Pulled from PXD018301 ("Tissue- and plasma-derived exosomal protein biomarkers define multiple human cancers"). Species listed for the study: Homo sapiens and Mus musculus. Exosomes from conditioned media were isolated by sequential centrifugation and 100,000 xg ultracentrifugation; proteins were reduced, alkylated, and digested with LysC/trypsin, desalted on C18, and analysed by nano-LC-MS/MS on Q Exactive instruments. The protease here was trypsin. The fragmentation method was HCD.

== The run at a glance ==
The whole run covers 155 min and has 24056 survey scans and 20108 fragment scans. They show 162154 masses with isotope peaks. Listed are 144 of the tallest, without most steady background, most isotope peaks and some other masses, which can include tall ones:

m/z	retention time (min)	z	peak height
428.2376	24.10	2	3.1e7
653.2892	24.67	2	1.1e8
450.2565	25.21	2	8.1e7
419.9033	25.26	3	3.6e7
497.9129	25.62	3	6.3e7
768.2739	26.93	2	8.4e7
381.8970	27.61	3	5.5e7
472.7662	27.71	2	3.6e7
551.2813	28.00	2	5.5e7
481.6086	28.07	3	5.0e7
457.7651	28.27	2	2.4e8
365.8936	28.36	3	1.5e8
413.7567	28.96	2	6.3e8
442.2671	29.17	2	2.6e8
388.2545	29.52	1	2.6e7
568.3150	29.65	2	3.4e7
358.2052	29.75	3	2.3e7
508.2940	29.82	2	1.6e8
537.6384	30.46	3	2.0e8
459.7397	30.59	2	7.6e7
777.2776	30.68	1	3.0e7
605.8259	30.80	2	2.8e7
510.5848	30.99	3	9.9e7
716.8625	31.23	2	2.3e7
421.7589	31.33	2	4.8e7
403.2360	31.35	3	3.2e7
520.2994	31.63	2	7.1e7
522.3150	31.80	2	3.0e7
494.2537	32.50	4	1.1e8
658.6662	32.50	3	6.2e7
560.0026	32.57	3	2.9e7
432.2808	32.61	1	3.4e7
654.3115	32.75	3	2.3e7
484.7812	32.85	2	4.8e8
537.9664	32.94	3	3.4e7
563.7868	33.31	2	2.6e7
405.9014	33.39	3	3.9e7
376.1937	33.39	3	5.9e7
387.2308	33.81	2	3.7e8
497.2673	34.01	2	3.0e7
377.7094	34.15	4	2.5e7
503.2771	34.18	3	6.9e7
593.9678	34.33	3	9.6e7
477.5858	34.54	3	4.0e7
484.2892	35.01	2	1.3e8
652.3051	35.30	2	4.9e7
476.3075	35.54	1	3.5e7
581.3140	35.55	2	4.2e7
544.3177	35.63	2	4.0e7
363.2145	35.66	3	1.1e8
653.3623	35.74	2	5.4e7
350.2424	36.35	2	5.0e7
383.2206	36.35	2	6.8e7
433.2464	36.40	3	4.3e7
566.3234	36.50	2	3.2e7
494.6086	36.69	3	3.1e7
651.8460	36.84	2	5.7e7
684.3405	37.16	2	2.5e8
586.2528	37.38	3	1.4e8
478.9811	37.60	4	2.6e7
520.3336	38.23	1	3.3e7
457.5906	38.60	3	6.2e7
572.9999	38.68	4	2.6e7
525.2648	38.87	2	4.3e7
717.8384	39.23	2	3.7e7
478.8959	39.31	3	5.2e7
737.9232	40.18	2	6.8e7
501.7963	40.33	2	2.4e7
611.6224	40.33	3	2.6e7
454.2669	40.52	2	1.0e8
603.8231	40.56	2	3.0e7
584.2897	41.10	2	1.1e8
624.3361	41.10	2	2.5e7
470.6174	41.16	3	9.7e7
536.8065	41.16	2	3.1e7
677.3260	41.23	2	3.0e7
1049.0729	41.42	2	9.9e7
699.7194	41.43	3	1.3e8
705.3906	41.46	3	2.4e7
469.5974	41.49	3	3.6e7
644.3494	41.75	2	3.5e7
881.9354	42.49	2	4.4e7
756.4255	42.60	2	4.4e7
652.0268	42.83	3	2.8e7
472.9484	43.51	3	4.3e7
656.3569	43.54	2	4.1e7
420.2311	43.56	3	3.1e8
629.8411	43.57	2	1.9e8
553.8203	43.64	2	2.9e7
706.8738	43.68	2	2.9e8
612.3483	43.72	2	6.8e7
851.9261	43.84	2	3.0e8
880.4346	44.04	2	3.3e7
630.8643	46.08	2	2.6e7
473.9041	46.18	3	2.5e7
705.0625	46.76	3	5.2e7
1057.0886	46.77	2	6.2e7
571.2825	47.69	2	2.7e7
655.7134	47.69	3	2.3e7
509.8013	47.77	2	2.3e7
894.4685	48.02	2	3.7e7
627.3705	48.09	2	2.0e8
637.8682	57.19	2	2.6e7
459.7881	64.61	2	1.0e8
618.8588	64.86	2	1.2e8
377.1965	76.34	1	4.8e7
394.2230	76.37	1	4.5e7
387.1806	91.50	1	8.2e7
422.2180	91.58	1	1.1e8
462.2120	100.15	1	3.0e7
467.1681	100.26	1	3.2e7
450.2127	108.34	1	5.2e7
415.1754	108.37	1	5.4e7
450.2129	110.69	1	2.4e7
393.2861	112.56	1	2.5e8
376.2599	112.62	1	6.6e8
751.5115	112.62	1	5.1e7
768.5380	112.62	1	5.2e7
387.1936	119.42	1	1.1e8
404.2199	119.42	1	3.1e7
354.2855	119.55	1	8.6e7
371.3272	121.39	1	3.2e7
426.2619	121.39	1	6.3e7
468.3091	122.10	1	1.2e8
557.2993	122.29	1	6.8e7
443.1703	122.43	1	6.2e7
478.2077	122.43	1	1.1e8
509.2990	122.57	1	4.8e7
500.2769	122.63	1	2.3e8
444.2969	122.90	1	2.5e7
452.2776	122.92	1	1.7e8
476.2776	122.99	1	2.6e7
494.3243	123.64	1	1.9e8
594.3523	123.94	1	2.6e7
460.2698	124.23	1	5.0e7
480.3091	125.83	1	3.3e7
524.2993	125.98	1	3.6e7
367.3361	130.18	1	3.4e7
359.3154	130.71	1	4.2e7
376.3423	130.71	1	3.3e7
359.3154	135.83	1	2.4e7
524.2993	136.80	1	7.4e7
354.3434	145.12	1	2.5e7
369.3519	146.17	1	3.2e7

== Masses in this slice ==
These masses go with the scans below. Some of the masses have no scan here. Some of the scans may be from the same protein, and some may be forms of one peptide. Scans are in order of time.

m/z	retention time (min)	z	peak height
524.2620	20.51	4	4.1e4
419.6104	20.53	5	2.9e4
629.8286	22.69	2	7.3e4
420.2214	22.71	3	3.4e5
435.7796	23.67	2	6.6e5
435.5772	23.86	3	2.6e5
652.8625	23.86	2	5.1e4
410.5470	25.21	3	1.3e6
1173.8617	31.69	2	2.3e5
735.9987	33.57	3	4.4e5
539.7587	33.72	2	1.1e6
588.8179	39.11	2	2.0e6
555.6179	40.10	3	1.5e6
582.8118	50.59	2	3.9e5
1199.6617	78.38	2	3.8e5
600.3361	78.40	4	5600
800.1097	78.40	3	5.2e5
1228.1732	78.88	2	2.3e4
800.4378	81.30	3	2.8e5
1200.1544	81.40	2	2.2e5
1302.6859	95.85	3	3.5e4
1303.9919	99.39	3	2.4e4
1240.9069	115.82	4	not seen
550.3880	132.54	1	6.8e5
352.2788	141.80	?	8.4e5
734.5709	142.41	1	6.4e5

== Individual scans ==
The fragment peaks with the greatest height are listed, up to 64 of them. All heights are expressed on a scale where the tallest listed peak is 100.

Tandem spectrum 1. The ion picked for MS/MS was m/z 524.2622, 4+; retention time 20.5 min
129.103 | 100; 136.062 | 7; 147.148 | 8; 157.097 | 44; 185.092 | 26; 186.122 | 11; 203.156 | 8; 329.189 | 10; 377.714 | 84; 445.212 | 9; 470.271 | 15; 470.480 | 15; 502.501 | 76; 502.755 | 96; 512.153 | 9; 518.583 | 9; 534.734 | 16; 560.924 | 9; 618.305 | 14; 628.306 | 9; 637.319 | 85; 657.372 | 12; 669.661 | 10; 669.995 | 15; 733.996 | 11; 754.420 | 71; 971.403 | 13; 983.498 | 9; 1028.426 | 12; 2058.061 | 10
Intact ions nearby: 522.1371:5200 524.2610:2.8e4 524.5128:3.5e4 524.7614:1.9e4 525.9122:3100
Best candidate: SPGTRPEDEADGKPPQREK
Assignment confidence: probable, 90%
Protein: Sodium- and chloride-dependent taurine transporter (Slc6a6, O35316, Mus musculus)
Matched peaks:
129.103,y1-18
502.755,y18(4+) isotope
637.319,y17(3+)
377.714,y6(2+)
502.501,y18(4+)
754.420,y6
157.097,a2
185.092,b2
470.271,y8(2+)
669.995,y18(3+) isotope
618.305,y16(3+)
657.372,y5
186.122,GK internal
669.661,y18(3+)
329.189,y5(2+)

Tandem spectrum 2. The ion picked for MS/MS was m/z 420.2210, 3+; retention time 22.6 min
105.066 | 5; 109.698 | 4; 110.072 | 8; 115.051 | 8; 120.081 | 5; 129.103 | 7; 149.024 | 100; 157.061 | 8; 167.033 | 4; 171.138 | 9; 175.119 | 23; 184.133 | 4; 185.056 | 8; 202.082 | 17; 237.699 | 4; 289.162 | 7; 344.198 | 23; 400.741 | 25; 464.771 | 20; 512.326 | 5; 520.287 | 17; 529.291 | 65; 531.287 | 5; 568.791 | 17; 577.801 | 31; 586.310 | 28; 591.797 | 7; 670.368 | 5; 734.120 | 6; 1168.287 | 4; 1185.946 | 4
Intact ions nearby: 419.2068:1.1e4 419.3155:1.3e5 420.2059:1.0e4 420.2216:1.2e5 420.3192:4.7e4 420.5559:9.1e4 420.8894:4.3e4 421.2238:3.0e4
Best candidate: SNEQIREINR
Assignment confidence: confident, 99%
Protein: Annexin A1 (Anxa1, P10107, Mus musculus)
Matched peaks:
529.291,y8(2+)
577.801,y9-17(2+)
586.310,y9(2+)
400.741,y6(2+)
175.119,y1
344.198,y5(2+)
464.771,y7(2+)
202.082,b2
520.287,y8-18(2+)
185.056,b2-17
289.162,y2
670.368,y5-17
531.287,y4

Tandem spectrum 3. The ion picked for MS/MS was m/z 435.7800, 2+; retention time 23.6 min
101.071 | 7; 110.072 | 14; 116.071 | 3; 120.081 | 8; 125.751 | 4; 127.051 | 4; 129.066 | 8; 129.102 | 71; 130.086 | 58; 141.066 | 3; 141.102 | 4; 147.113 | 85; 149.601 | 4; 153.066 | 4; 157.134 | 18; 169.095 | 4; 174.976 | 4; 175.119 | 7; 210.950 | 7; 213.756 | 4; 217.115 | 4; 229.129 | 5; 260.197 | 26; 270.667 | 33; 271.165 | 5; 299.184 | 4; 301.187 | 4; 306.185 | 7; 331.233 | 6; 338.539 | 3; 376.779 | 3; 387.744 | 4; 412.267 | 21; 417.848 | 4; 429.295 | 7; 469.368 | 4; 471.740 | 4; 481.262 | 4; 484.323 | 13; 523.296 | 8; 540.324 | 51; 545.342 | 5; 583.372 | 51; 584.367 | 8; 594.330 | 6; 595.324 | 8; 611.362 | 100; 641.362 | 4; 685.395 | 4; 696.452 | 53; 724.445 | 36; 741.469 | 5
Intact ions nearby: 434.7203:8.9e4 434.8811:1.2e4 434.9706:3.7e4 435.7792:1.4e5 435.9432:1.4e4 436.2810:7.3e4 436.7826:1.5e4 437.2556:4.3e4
Best candidate: RAALQALK
Assignment confidence: confident, 99%
Protein: Charged multivesicular body protein 4b (CHMP4B, Q9H444, Homo sapiens) (or a close relative)
Matched peaks:
611.362,b6
147.113,y1
129.102,y1-18
130.086,y1-17
696.452,a7
583.372,a6
540.324,b5
724.445,b7
270.667,b5(2+)
260.197,y2
412.267,b4
523.296,b5-17
306.185,b6(2+)
101.071,immonium Q
331.233,y3
594.330,b6-17
299.184,b3

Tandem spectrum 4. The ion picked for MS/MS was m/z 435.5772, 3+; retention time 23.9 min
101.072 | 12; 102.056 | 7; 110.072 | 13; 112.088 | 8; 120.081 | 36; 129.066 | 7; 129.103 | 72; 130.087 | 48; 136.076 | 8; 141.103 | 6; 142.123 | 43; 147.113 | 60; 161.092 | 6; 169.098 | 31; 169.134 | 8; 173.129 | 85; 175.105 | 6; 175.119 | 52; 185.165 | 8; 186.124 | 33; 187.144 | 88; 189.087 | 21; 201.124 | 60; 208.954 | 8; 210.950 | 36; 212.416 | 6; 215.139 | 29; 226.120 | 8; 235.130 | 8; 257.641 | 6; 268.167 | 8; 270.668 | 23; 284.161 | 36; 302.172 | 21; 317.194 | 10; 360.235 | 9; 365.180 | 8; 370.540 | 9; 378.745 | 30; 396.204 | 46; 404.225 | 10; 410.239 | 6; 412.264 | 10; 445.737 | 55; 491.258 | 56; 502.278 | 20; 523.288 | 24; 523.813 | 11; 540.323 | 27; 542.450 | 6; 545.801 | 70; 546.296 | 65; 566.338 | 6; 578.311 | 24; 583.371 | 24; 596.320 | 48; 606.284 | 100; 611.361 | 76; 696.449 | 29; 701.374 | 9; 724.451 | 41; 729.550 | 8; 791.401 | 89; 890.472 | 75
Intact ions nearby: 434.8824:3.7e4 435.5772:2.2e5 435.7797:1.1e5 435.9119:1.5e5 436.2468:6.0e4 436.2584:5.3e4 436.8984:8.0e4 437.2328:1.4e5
Best candidate: ITSIVK(cam)DSSAAR
Assignment confidence: probable, 90%
Protein: Syntenin-1 (SDCBP, O00560, Homo sapiens)
Matched peaks:
606.284,y6
791.401,y7
187.144,a2
173.129,SI-28 internal
890.472,y8
545.801,y10(2+)
201.124,SI internal
491.258,y5
445.737,y8(2+)
175.119,y1
596.320,y11(2+)
396.204,y7(2+)
284.161,b3-18
215.139,b2
189.087,TS internal
302.172,b3
502.278,y9(2+)
404.225,y4
317.194,y3
112.088,immonium R-17
161.092,TS-28 internal

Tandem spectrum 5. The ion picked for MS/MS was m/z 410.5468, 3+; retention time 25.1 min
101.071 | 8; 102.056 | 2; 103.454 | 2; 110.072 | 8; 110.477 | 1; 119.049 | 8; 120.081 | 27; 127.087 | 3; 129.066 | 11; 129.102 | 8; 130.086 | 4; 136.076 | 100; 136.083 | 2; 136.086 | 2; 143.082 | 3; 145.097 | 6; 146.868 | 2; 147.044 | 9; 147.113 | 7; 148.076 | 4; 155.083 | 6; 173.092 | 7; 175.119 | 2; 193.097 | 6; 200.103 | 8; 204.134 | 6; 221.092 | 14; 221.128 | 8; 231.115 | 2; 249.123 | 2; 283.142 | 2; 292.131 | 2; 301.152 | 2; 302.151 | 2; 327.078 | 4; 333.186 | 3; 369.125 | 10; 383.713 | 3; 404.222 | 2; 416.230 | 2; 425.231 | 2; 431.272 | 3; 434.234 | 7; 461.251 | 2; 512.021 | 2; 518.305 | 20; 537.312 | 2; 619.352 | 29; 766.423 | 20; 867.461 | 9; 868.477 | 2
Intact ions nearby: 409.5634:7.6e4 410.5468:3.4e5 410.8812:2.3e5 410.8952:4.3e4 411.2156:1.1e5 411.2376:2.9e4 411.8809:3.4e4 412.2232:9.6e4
Best candidate: YGAATFTRSQK
Assignment confidence: confident, 99%
Protein: Pregnancy zone protein (Pzp, Q61838, Mus musculus)
Matched peaks:
136.076,immonium Y
619.352,y5
120.081,immonium F
766.423,y6
518.305,y4
221.092,b2
129.066,GA internal
867.461,y7
221.128,TF-28 internal
101.071,immonium Q
200.103,GAA internal
129.102,y1-18
173.092,y3-17(2+)
147.113,y1
434.234,y7(2+)
193.097,a2
130.086,y1-17
143.082,AA internal
383.713,y6(2+)
231.115,TF-18 internal
249.123,TF internal
292.131,b3
461.251,y8-17(2+)
425.231,y7-18(2+)
301.152,GAAT internal

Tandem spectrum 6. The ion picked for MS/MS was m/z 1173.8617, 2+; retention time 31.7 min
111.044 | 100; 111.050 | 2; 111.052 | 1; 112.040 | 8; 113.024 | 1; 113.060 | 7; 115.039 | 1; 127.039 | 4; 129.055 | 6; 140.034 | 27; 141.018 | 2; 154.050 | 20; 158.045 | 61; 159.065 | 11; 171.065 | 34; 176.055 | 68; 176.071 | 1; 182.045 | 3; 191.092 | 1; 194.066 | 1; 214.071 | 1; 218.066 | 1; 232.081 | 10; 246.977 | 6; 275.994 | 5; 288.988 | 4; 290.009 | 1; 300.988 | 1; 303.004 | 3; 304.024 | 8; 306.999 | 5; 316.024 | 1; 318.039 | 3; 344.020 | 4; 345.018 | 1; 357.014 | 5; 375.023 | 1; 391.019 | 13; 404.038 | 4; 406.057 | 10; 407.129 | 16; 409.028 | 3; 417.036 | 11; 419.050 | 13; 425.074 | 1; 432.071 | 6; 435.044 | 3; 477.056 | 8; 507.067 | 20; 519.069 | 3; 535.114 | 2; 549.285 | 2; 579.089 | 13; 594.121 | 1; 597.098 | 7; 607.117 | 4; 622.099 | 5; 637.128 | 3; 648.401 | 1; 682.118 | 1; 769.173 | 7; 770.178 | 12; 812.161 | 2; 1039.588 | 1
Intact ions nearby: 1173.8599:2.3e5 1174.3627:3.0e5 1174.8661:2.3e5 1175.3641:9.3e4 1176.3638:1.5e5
Best candidate: unknown

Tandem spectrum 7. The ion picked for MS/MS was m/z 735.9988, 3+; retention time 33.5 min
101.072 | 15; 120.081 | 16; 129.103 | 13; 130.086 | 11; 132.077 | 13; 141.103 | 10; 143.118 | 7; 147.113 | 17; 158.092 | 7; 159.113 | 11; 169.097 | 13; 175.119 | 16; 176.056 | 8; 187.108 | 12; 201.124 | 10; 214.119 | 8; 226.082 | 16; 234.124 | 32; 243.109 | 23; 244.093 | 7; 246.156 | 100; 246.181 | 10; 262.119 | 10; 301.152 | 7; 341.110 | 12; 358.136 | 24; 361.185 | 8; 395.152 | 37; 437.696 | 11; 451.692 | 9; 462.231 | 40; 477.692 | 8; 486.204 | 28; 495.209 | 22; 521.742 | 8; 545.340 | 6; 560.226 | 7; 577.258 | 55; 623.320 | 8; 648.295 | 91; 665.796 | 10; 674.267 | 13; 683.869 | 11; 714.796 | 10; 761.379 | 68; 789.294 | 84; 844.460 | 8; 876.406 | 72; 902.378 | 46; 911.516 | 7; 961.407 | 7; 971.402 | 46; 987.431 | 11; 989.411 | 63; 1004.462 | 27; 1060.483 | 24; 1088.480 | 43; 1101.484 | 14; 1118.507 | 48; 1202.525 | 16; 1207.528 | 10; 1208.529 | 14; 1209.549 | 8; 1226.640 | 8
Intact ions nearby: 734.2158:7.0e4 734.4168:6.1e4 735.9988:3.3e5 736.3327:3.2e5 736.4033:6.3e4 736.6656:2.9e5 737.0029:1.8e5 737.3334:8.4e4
Best candidate: (cam)-GDRC(cam)QDLSVNQDLADTDAR
Assignment confidence: possible, 50%
Not ruled out: GD(cam)RC(cam)QDLSVNQDLADTDAR [unlikely, 20%]
The fragments leave the site open.
Protein: Annexin A1 (Anxa1, P10107, Mus musculus), if the peptide is right
Matched peaks for the first candidate:
246.156,y2
648.295,y6
789.294,b6
876.406,y8
761.379,y7
989.411,b8
577.258,y5
1118.507,y10
971.402,b8-18
902.378,b7
1088.480,b9
462.231,y4
395.152,b6(2+)
486.204,b8-18(2+)
1004.462,y9
358.136,NQD internal
1060.483,a9
243.109,NQ internal
495.209,b8(2+)
175.119,y1
1202.525,b10
101.072,immonium Q
1101.484,y10-17
674.267,b5
169.097,SV-18 internal
187.108,SV internal
159.113,SV-28 internal
987.431,y9-17
201.124,LS internal
714.796,b12-17(2+)
665.796,b11(2+)
451.692,b7(2+)
361.185,y3
214.119,VN internal
301.152,SVN internal
560.226,y5-17
158.092,y1-17
244.093,QD internal

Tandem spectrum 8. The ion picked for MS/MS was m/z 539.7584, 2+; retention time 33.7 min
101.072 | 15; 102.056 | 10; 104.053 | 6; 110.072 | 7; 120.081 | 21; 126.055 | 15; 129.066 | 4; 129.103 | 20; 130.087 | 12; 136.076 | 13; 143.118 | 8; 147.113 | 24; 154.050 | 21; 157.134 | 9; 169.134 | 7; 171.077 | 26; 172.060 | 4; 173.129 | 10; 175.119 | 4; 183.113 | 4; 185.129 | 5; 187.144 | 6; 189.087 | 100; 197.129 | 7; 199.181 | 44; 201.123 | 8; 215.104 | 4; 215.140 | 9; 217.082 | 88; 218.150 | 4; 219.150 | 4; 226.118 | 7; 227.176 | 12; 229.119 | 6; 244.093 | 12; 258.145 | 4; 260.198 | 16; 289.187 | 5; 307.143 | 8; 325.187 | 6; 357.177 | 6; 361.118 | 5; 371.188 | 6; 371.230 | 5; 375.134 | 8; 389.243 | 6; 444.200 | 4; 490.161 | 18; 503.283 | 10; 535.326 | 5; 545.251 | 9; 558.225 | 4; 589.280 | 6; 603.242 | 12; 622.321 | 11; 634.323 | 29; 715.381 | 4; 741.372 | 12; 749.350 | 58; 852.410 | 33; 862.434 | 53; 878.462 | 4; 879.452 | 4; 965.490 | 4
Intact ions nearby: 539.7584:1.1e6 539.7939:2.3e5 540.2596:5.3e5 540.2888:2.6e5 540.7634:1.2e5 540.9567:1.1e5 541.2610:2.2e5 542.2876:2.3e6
Best candidate: SEIDMNEIK
Assignment confidence: confident, 99%
Protein: Annexin A1 (Anxa1, P10107, Mus musculus)
Matched peaks:
189.087,a2
217.082,b2
749.350,y6
862.434,y7
634.323,y5
147.113,y1
129.103,y1-18
490.161,DMNE internal
260.198,y2
244.093,NE internal
130.087,y1-17
102.056,immonium E
503.283,y4
201.123,ID-28 internal
375.134,MNE internal
357.177,NEI internal
389.243,y3
104.053,immonium M
229.119,ID internal
361.118,DMN internal
371.230,y3-18
558.225,b5-18
Likely also present: IITEGFEAAK (2+, m/z 539.79): y2 218.150, b2 227.176, y3 289.187, y6 622.321, y8 852.410, y9 965.490

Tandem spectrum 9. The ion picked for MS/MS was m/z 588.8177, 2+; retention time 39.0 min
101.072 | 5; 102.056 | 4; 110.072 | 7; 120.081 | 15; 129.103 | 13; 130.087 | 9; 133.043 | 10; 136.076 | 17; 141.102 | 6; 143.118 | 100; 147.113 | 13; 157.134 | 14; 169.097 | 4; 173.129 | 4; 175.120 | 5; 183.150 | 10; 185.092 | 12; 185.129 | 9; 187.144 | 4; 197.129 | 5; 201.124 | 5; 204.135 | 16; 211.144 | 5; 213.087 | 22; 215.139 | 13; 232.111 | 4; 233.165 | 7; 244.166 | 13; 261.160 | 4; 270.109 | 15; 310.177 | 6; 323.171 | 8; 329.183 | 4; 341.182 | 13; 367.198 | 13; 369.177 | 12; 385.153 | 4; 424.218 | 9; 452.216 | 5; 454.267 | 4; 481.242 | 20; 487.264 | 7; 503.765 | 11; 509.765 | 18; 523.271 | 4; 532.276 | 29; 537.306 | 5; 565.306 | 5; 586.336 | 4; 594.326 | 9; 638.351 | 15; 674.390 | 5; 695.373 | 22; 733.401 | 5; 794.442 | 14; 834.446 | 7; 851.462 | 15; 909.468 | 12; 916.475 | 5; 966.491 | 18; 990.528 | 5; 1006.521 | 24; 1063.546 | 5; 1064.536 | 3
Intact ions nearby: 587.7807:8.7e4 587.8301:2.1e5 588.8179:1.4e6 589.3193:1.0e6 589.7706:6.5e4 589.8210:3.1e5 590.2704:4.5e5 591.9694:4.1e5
Best candidate: none found

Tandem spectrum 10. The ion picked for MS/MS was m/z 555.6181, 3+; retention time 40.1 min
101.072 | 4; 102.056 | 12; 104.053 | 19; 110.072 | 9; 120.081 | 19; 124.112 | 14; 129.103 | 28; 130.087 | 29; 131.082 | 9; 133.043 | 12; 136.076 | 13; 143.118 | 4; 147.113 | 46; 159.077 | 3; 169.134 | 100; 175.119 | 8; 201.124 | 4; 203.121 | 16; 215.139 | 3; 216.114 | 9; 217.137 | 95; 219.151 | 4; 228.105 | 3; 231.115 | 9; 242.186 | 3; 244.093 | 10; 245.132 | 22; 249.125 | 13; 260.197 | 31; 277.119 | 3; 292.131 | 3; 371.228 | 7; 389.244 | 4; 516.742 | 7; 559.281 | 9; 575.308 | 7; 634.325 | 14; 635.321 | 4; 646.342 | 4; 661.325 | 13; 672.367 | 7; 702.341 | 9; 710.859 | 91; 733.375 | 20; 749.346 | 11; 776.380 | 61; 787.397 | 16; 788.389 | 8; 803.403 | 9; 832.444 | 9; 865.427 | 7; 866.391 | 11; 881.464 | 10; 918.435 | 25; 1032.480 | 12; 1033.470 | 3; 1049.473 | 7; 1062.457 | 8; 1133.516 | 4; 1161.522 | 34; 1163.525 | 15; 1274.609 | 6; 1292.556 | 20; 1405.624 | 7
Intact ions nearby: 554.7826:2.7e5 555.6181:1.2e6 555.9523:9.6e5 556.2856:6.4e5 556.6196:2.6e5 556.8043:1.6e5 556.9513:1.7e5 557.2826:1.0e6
Against scan 8, this peptide measures about 586.33 Da heavier. Recurring here: that scan's y1, y2, y3, y5 and y6. Moved by the same mass: scan 8's b2 to 803.403 (b7 here).
Best candidate: IMVSRSEIDMNEIK
Assignment confidence: confident, 99%
Protein: Annexin A1 (Anxa1, P10107, Mus musculus)
Matched peaks:
217.137,a2
710.859,y12(2+)
776.380,y13(2+)
147.113,y1
260.197,y2
130.087,y1-17
129.103,y1-18
245.132,b2
104.053,immonium M
203.121,MV-28 internal
634.325,y5
661.325,y11(2+)
102.056,immonium E
749.346,y6
244.093,NE internal
702.341,y12-17(2+)
231.115,MV internal
803.403,b7
371.228,y3-18
389.244,y3
242.186,y2-18

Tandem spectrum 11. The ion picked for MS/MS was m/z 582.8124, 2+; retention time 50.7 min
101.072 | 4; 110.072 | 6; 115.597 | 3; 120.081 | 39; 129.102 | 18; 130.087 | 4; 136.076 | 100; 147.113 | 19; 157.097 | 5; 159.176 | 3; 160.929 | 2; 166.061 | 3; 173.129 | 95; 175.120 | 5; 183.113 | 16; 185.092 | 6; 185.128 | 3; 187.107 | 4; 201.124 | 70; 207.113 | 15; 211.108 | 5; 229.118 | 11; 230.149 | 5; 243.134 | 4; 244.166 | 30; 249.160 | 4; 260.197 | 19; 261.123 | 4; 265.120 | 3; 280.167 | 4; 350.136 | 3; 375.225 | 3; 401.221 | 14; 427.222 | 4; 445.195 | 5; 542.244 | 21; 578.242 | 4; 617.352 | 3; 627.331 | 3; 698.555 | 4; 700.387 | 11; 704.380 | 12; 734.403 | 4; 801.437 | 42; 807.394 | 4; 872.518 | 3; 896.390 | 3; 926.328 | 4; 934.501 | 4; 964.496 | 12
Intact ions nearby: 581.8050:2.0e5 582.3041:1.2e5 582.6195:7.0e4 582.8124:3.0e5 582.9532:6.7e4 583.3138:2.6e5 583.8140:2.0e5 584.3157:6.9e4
Best candidate: SLYPSLEDLK
Assignment confidence: confident, 99%
Protein: Syntenin-1 (SDCBP, O00560, Homo sapiens) (or a close relative)
Matched peaks:
136.076,immonium Y
173.129,a2
201.124,b2
801.437,y7
542.244,PSLED internal
260.197,y2
147.113,y1
129.102,y1-18
183.113,b2-18
401.221,y7(2+)
704.380,y6
964.496,y8
229.118,DL internal
185.092,PS internal
157.097,PS-28 internal
445.195,SLED internal
130.087,y1-17
261.123,YP internal
427.222,PSLE internal
243.134,LE internal
617.352,y5
375.225,y3

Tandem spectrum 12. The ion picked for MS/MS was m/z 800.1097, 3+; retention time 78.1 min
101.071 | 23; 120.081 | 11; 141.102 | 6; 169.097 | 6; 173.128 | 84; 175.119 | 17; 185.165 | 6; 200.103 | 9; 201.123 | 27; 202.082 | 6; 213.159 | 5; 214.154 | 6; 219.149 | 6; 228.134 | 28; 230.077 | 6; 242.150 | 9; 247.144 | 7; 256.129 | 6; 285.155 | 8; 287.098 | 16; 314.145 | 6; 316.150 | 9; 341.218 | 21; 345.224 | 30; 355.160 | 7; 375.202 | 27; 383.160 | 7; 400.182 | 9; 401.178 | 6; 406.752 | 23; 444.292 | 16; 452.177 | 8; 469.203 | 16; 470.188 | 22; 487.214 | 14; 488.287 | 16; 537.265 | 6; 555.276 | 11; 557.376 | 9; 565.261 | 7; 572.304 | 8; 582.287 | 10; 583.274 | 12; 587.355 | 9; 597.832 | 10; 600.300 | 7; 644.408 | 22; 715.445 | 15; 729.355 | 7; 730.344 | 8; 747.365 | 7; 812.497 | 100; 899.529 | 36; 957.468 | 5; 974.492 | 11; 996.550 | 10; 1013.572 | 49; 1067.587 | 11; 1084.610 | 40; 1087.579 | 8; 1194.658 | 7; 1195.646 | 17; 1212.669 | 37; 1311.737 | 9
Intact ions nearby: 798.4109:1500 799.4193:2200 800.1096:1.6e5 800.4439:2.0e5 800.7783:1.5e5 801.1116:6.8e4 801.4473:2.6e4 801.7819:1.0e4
Best candidate: SIDNGIFVQLVQANSPASLVGLR
Assignment confidence: confident, 99%
Protein: Syntenin-1 (SDCBP, O00560, Homo sapiens)
Matched peaks:
812.497,y8
173.128,a2
1013.572,y10
1084.610,y11
1212.669,y12
899.529,y9
345.224,y3
228.134,VQ internal
375.202,FVQ internal
201.123,b2
101.071,immonium Q
406.752,y8(2+)
644.408,y6
470.188,b5-17
341.218,VQL internal
1195.646,y12-17
175.119,y1
444.292,y4
469.203,b5-18
287.098,DNG internal
488.287,IFVQ internal
715.445,y7
487.214,b5
583.274,b6-17
1067.587,y11-17
120.081,immonium F
974.492,b9
996.550,y10-17
582.287,b6-18
597.832,y12-18(2+)
316.150,b3
1311.737,y13
242.150,QL internal
557.376,y5
400.182,IDNG internal
200.103,QA internal
1087.579,b10
285.155,NGI internal
572.304,a6
730.344,b7-17
600.300,b6
247.144,FV internal
1194.658,y12-18
747.365,b7
729.355,b7-18
202.082,NS internal
169.097,PA internal
219.149,FV-28 internal
230.077,DN internal
214.154,QL-28 internal
256.129,SPA internal
185.165,LV-28 internal
401.178,QANS internal
314.145,QAN internal
141.102,PA-28 internal
957.468,b9-17
213.159,LV internal

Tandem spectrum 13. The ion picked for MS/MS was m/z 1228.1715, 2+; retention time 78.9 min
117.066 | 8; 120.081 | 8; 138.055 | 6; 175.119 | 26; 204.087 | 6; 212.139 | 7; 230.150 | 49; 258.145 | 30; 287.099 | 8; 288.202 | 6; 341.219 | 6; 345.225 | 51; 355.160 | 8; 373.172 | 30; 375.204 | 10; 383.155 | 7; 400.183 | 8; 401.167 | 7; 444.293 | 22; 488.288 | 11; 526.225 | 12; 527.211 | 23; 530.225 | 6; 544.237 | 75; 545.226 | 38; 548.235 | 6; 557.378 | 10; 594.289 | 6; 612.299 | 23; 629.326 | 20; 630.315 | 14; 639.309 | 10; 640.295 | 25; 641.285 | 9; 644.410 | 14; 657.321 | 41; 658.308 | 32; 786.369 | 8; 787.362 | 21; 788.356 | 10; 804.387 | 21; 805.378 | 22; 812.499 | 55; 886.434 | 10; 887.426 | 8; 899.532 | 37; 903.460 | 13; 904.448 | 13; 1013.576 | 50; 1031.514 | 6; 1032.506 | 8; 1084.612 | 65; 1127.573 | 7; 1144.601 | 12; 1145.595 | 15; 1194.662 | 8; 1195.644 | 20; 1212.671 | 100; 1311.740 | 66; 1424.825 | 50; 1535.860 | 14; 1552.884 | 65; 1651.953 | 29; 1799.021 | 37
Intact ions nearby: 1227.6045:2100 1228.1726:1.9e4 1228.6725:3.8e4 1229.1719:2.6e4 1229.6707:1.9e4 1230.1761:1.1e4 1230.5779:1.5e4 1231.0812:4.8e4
Best candidate: none found

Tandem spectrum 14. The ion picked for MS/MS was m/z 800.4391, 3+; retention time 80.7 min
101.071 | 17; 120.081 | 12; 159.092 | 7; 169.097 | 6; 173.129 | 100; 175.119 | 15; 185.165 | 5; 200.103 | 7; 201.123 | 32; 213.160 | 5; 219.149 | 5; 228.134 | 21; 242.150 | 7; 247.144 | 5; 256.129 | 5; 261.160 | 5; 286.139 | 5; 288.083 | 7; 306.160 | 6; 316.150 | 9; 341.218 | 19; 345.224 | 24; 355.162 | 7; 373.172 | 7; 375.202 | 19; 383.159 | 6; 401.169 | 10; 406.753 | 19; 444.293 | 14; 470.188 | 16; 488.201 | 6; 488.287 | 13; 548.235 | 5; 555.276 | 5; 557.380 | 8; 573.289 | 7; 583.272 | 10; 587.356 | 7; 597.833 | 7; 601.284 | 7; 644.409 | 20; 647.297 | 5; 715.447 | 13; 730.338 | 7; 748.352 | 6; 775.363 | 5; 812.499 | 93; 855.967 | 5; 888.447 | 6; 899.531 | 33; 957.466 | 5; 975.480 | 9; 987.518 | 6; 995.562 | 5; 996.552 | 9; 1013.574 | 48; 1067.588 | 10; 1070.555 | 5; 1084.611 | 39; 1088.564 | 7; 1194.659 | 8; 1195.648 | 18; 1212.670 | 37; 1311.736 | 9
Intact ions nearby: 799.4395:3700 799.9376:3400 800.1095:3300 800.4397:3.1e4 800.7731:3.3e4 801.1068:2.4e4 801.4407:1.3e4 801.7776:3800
Relative to scan 12, this peptide measures about 0.99 Da heavier. Shared peaks include that scan's y7, y8, y8(2+), y9, y10, y11, y12 and y13. Moved by the same mass: that scan's b5 to 488.201, b6 to 601.284, b7 to 748.352, b9 to 975.480, b10 to 1088.564.
Best candidate: SIDN(deam)GIFVQLVQANSPASLVGLR
Assignment confidence: confident, 98%
Protein: Syntenin-1 (SDCBP, O00560, Homo sapiens)
Matched peaks:
173.129,a2
812.499,y8
1013.574,y10
1084.611,y11
1212.670,y12
899.531,y9
201.123,b2
345.224,y3
228.134,VQ internal
644.409,y6
406.753,y8(2+)
341.218,VQL internal
375.202,FVQ internal
1195.648,y12-17
101.071,immonium Q
470.188,b5-18
175.119,y1
444.293,y4
715.447,y7
488.287,IFVQ internal
120.081,immonium F
401.169,IDN(deam)G internal
583.272,b6-18
1067.588,y11-17
316.150,b3
996.552,y10-17
1311.736,y13
975.480,b9
1194.659,y12-18
557.380,y5
573.289,a6
730.338,b7-18
200.103,QA internal
597.833,y12-18(2+)
288.083,DN(deam)G internal
242.150,QL internal
1088.564,b10
601.284,b6
488.201,b5
169.097,PA internal
748.352,b7
957.466,b9-18
185.165,LV-28 internal
247.144,FV internal
256.129,SPA internal
995.562,y10-18
261.160,IF internal
1070.555,b10-18
219.149,FV-28 internal
213.160,LV internal
286.139,N(deam)GI internal

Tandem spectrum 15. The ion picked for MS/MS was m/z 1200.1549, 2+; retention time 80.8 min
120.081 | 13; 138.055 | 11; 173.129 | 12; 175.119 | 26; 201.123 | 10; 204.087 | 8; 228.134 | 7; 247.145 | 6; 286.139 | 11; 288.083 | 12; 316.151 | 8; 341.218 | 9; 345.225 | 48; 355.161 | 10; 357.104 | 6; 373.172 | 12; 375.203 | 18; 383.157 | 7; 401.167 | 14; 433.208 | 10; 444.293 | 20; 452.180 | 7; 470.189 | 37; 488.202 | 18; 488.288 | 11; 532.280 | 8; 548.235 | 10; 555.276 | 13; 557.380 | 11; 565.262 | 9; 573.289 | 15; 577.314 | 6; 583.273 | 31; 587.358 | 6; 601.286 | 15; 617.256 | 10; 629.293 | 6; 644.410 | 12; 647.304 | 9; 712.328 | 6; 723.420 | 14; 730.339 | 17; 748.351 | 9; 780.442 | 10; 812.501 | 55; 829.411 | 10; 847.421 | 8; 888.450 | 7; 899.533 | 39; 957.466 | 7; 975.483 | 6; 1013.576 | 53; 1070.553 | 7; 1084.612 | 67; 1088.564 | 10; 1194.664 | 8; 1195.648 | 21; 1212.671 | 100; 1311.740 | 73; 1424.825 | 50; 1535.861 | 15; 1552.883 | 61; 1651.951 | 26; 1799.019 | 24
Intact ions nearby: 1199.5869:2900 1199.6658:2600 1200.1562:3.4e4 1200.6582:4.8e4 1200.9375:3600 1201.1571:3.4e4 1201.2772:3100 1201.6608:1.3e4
Same neutral mass as scan 14, in a different charge state and at about the same time. The peaks in common include that scan's y5, y6, y8, y9, y10, y11, y12 and y13.
Best candidate: SIDN(deam)GIFVQLVQANSPASLVGLR
Assignment confidence: probable, 95%
Protein: Syntenin-1 (SDCBP, O00560, Homo sapiens)
Matched peaks:
1212.671,y12
1311.740,y13
1084.612,y11
1552.883,y15
812.501,y8
1013.576,y10
1424.825,y14
345.225,y3
899.533,y9
470.189,b5-18
583.273,b6-18
1651.951,y16
175.119,y1
1799.019,y17
1195.648,y12-17
444.293,y4
488.202,b5
375.203,FVQ internal
730.339,b7-18
1535.861,y15-17
573.289,a6
601.286,b6
401.167,IDN(deam)G internal
120.081,immonium F
644.410,y6
173.129,a2
288.083,DN(deam)G internal
286.139,N(deam)GI internal
488.288,IFVQ internal
557.380,y5
201.123,b2
829.411,b8-18
433.208,N(deam)GIF internal
1088.564,b10
341.218,VQL internal
748.351,b7
1194.664,y12-18
316.151,b3
847.421,b8
228.134,VQ internal
957.466,b9-18
1070.553,b10-18
975.483,b9
247.145,FV internal

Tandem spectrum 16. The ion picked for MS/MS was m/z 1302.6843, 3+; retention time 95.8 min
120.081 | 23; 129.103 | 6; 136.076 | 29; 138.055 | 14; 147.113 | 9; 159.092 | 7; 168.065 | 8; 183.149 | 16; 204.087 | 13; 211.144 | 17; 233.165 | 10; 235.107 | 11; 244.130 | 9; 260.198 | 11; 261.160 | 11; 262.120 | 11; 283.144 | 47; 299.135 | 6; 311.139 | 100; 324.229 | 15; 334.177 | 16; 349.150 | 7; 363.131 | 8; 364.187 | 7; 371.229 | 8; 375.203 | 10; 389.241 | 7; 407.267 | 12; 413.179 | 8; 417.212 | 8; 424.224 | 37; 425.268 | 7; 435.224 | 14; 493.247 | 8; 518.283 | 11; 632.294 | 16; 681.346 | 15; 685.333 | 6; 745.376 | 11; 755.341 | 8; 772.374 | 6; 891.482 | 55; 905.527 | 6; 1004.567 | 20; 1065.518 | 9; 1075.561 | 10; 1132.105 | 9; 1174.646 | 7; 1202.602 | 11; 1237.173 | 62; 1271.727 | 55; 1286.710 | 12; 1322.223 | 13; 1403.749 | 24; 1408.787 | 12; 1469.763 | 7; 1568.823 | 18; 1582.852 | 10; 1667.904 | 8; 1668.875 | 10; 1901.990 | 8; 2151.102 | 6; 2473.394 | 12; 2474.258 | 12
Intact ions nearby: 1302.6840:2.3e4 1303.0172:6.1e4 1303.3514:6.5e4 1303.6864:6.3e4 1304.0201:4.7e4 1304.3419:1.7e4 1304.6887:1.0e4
Best candidate: YFIFNSQTVYAVPILTFSFVC(cam)HPAVLPIYEELK
Assignment confidence: confident, 99%
Protein: Sodium-coupled neutral amino acid symporter 2 (Slc38a2, Q8CFE6, Mus musculus)
Matched peaks:
311.139,b2
1237.173,y21(2+)
1271.727,y11
891.482,y7
283.144,a2
424.224,b3
136.076,immonium Y
1403.749,y24(2+)
120.081,immonium F
1004.567,y8
1568.823,y13
211.144,PI internal
183.149,PI-28 internal
334.177,VYA internal
632.294,PIYEE internal
324.229,PIL internal
681.346,y5
435.224,TVYA internal
1322.223,y23(2+)
1286.710,y22(2+)
1408.787,y12
235.107,YA internal
261.160,FI internal
518.283,y4
260.198,y2
262.120,FN internal
745.376,PIYEEL internal
233.165,FI-28 internal
1075.561,y18(2+)
375.203,IFN internal
1132.105,y19(2+)
147.113,y1
1901.990,y16
1667.904,y14
371.229,y3-18
755.341,b6-17
349.150,FNS internal
364.187,TVY internal
389.241,y3
129.103,y1-18
772.374,b6
685.333,b5

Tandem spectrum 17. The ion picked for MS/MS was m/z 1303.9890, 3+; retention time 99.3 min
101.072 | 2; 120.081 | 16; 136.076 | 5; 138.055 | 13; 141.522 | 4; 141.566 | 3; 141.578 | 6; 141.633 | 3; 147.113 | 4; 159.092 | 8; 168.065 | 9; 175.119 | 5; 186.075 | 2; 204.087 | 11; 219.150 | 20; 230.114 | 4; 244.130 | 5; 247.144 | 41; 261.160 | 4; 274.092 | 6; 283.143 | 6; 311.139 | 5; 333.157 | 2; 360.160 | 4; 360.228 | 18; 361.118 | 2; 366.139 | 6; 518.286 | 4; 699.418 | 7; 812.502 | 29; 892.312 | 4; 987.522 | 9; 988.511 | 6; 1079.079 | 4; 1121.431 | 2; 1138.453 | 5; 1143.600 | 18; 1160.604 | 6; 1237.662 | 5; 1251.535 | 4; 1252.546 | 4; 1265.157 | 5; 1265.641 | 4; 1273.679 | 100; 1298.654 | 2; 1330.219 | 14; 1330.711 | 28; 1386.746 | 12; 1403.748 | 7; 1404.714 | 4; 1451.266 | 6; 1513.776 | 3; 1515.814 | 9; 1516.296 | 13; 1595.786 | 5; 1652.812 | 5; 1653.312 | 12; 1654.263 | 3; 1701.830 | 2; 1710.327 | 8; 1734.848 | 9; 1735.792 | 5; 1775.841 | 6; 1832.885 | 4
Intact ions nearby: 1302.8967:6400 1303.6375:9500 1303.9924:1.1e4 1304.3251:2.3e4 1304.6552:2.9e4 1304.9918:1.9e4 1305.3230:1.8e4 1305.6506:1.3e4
Best candidate: VFIMDNC(cam)EELIPEYLNFIRGVVDSEDLPLNISR
Assignment confidence: confident, 99%
Protein: Heat shock protein HSP 90-alpha (HSP90AA1, P07900, Homo sapiens)
Matched peaks:
1273.679,y22(2+)
247.144,b2
812.502,y7
1330.711,y23(2+) isotope
219.150,a2
1143.600,y10
360.228,b3
120.081,immonium F
1330.219,y23(2+)
1386.746,y24(2+)
1653.312,y28(2+) isotope
1515.814,y26(2+)
1710.327,y29(2+)
699.418,y6
1775.841,y30(2+)
1451.266,y25(2+)
1160.604,y20(2+)
1735.792,b14-18
136.076,immonium Y
175.119,y1
1138.453,b9
1595.786,y27(2+)
1265.157,y22-17(2+)
1652.812,y28(2+)
1252.546,b10 isotope
1079.079,y19(2+)
360.160,IMD internal
261.160,FI internal
1251.535,b10
1513.776,y14
1701.830,y29-17(2+)
1121.431,b9-17
361.118,MDN internal

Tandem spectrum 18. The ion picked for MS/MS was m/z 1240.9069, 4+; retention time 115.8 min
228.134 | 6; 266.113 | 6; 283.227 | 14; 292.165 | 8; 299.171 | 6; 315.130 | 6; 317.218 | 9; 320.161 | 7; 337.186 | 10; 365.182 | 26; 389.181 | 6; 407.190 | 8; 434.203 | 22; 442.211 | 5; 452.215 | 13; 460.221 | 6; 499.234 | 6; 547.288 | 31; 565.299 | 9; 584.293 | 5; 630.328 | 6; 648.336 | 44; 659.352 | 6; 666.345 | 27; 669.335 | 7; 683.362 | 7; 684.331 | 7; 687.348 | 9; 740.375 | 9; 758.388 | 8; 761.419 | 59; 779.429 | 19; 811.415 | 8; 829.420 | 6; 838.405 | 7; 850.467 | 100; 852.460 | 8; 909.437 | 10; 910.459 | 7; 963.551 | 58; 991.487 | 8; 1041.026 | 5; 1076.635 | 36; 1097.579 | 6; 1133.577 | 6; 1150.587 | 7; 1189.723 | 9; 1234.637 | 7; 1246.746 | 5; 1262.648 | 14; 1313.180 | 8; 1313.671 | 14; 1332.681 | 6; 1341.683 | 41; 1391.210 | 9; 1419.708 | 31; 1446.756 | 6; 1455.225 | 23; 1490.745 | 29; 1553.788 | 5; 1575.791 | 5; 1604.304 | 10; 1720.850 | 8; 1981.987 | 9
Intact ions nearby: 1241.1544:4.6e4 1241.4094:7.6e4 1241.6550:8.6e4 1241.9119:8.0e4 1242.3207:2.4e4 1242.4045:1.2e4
Best candidate: unassigned

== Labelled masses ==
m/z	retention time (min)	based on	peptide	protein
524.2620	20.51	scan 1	SPGTRPEDEADGKPPQREK	Slc6a6
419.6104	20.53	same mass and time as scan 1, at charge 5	SPGTRPEDEADGKPPQREK	Slc6a6
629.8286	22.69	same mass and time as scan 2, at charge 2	SNEQIREINR	Anxa1
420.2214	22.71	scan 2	SNEQIREINR	Anxa1
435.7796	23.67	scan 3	RAALQALK	CHMP4B (or a close relative)
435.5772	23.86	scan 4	ITSIVK(cam)DSSAAR	SDCBP
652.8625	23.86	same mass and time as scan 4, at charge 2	ITSIVK(cam)DSSAAR	SDCBP
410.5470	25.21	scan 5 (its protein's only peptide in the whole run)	YGAATFTRSQK	Pzp (rests on one peptide)
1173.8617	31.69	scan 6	unlabelled	-
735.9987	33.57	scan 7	(cam)-GDRC(cam)QDLSVNQDLADTDAR (uncertain)	Anxa1, if the peptide is right
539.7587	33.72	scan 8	SEIDMNEIK	Anxa1
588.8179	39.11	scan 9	unlabelled	-
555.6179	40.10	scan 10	IMVSRSEIDMNEIK	Anxa1
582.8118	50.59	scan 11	SLYPSLEDLK	SDCBP (or a close relative)
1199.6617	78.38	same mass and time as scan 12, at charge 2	SIDNGIFVQLVQANSPASLVGLR	SDCBP
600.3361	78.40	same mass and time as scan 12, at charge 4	SIDNGIFVQLVQANSPASLVGLR	SDCBP
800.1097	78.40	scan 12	SIDNGIFVQLVQANSPASLVGLR	SDCBP
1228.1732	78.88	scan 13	unlabelled	-
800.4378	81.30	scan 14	SIDN(deam)GIFVQLVQANSPASLVGLR	SDCBP
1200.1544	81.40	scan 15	SIDN(deam)GIFVQLVQANSPASLVGLR	SDCBP
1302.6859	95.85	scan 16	YFIFNSQTVYAVPILTFSFVC(cam)HPAVLPIYEELK	Slc38a2
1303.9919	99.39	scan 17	VFIMDNC(cam)EELIPEYLNFIRGVVDSEDLPLNISR	HSP90AA1
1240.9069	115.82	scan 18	unlabelled	-
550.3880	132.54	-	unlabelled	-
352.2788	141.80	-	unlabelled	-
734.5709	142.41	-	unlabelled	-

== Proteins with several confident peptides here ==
- Scans 2, 8 and 10: 3 peptides of Annexin A1 (Anxa1, P10107, Mus musculus). These scans cover residues 145-154 and 299-312 of its 346 residues. Scan 7 may belong here too.
- Scans 4, 11, 12, 14 and 15: 3 peptides of Syntenin-1 (SDCBP, O00560, Homo sapiens). These scans cover residues 2-11, 131-153 and 218-229 of its 298 residues. 1 of the peptides could also come from a close relative.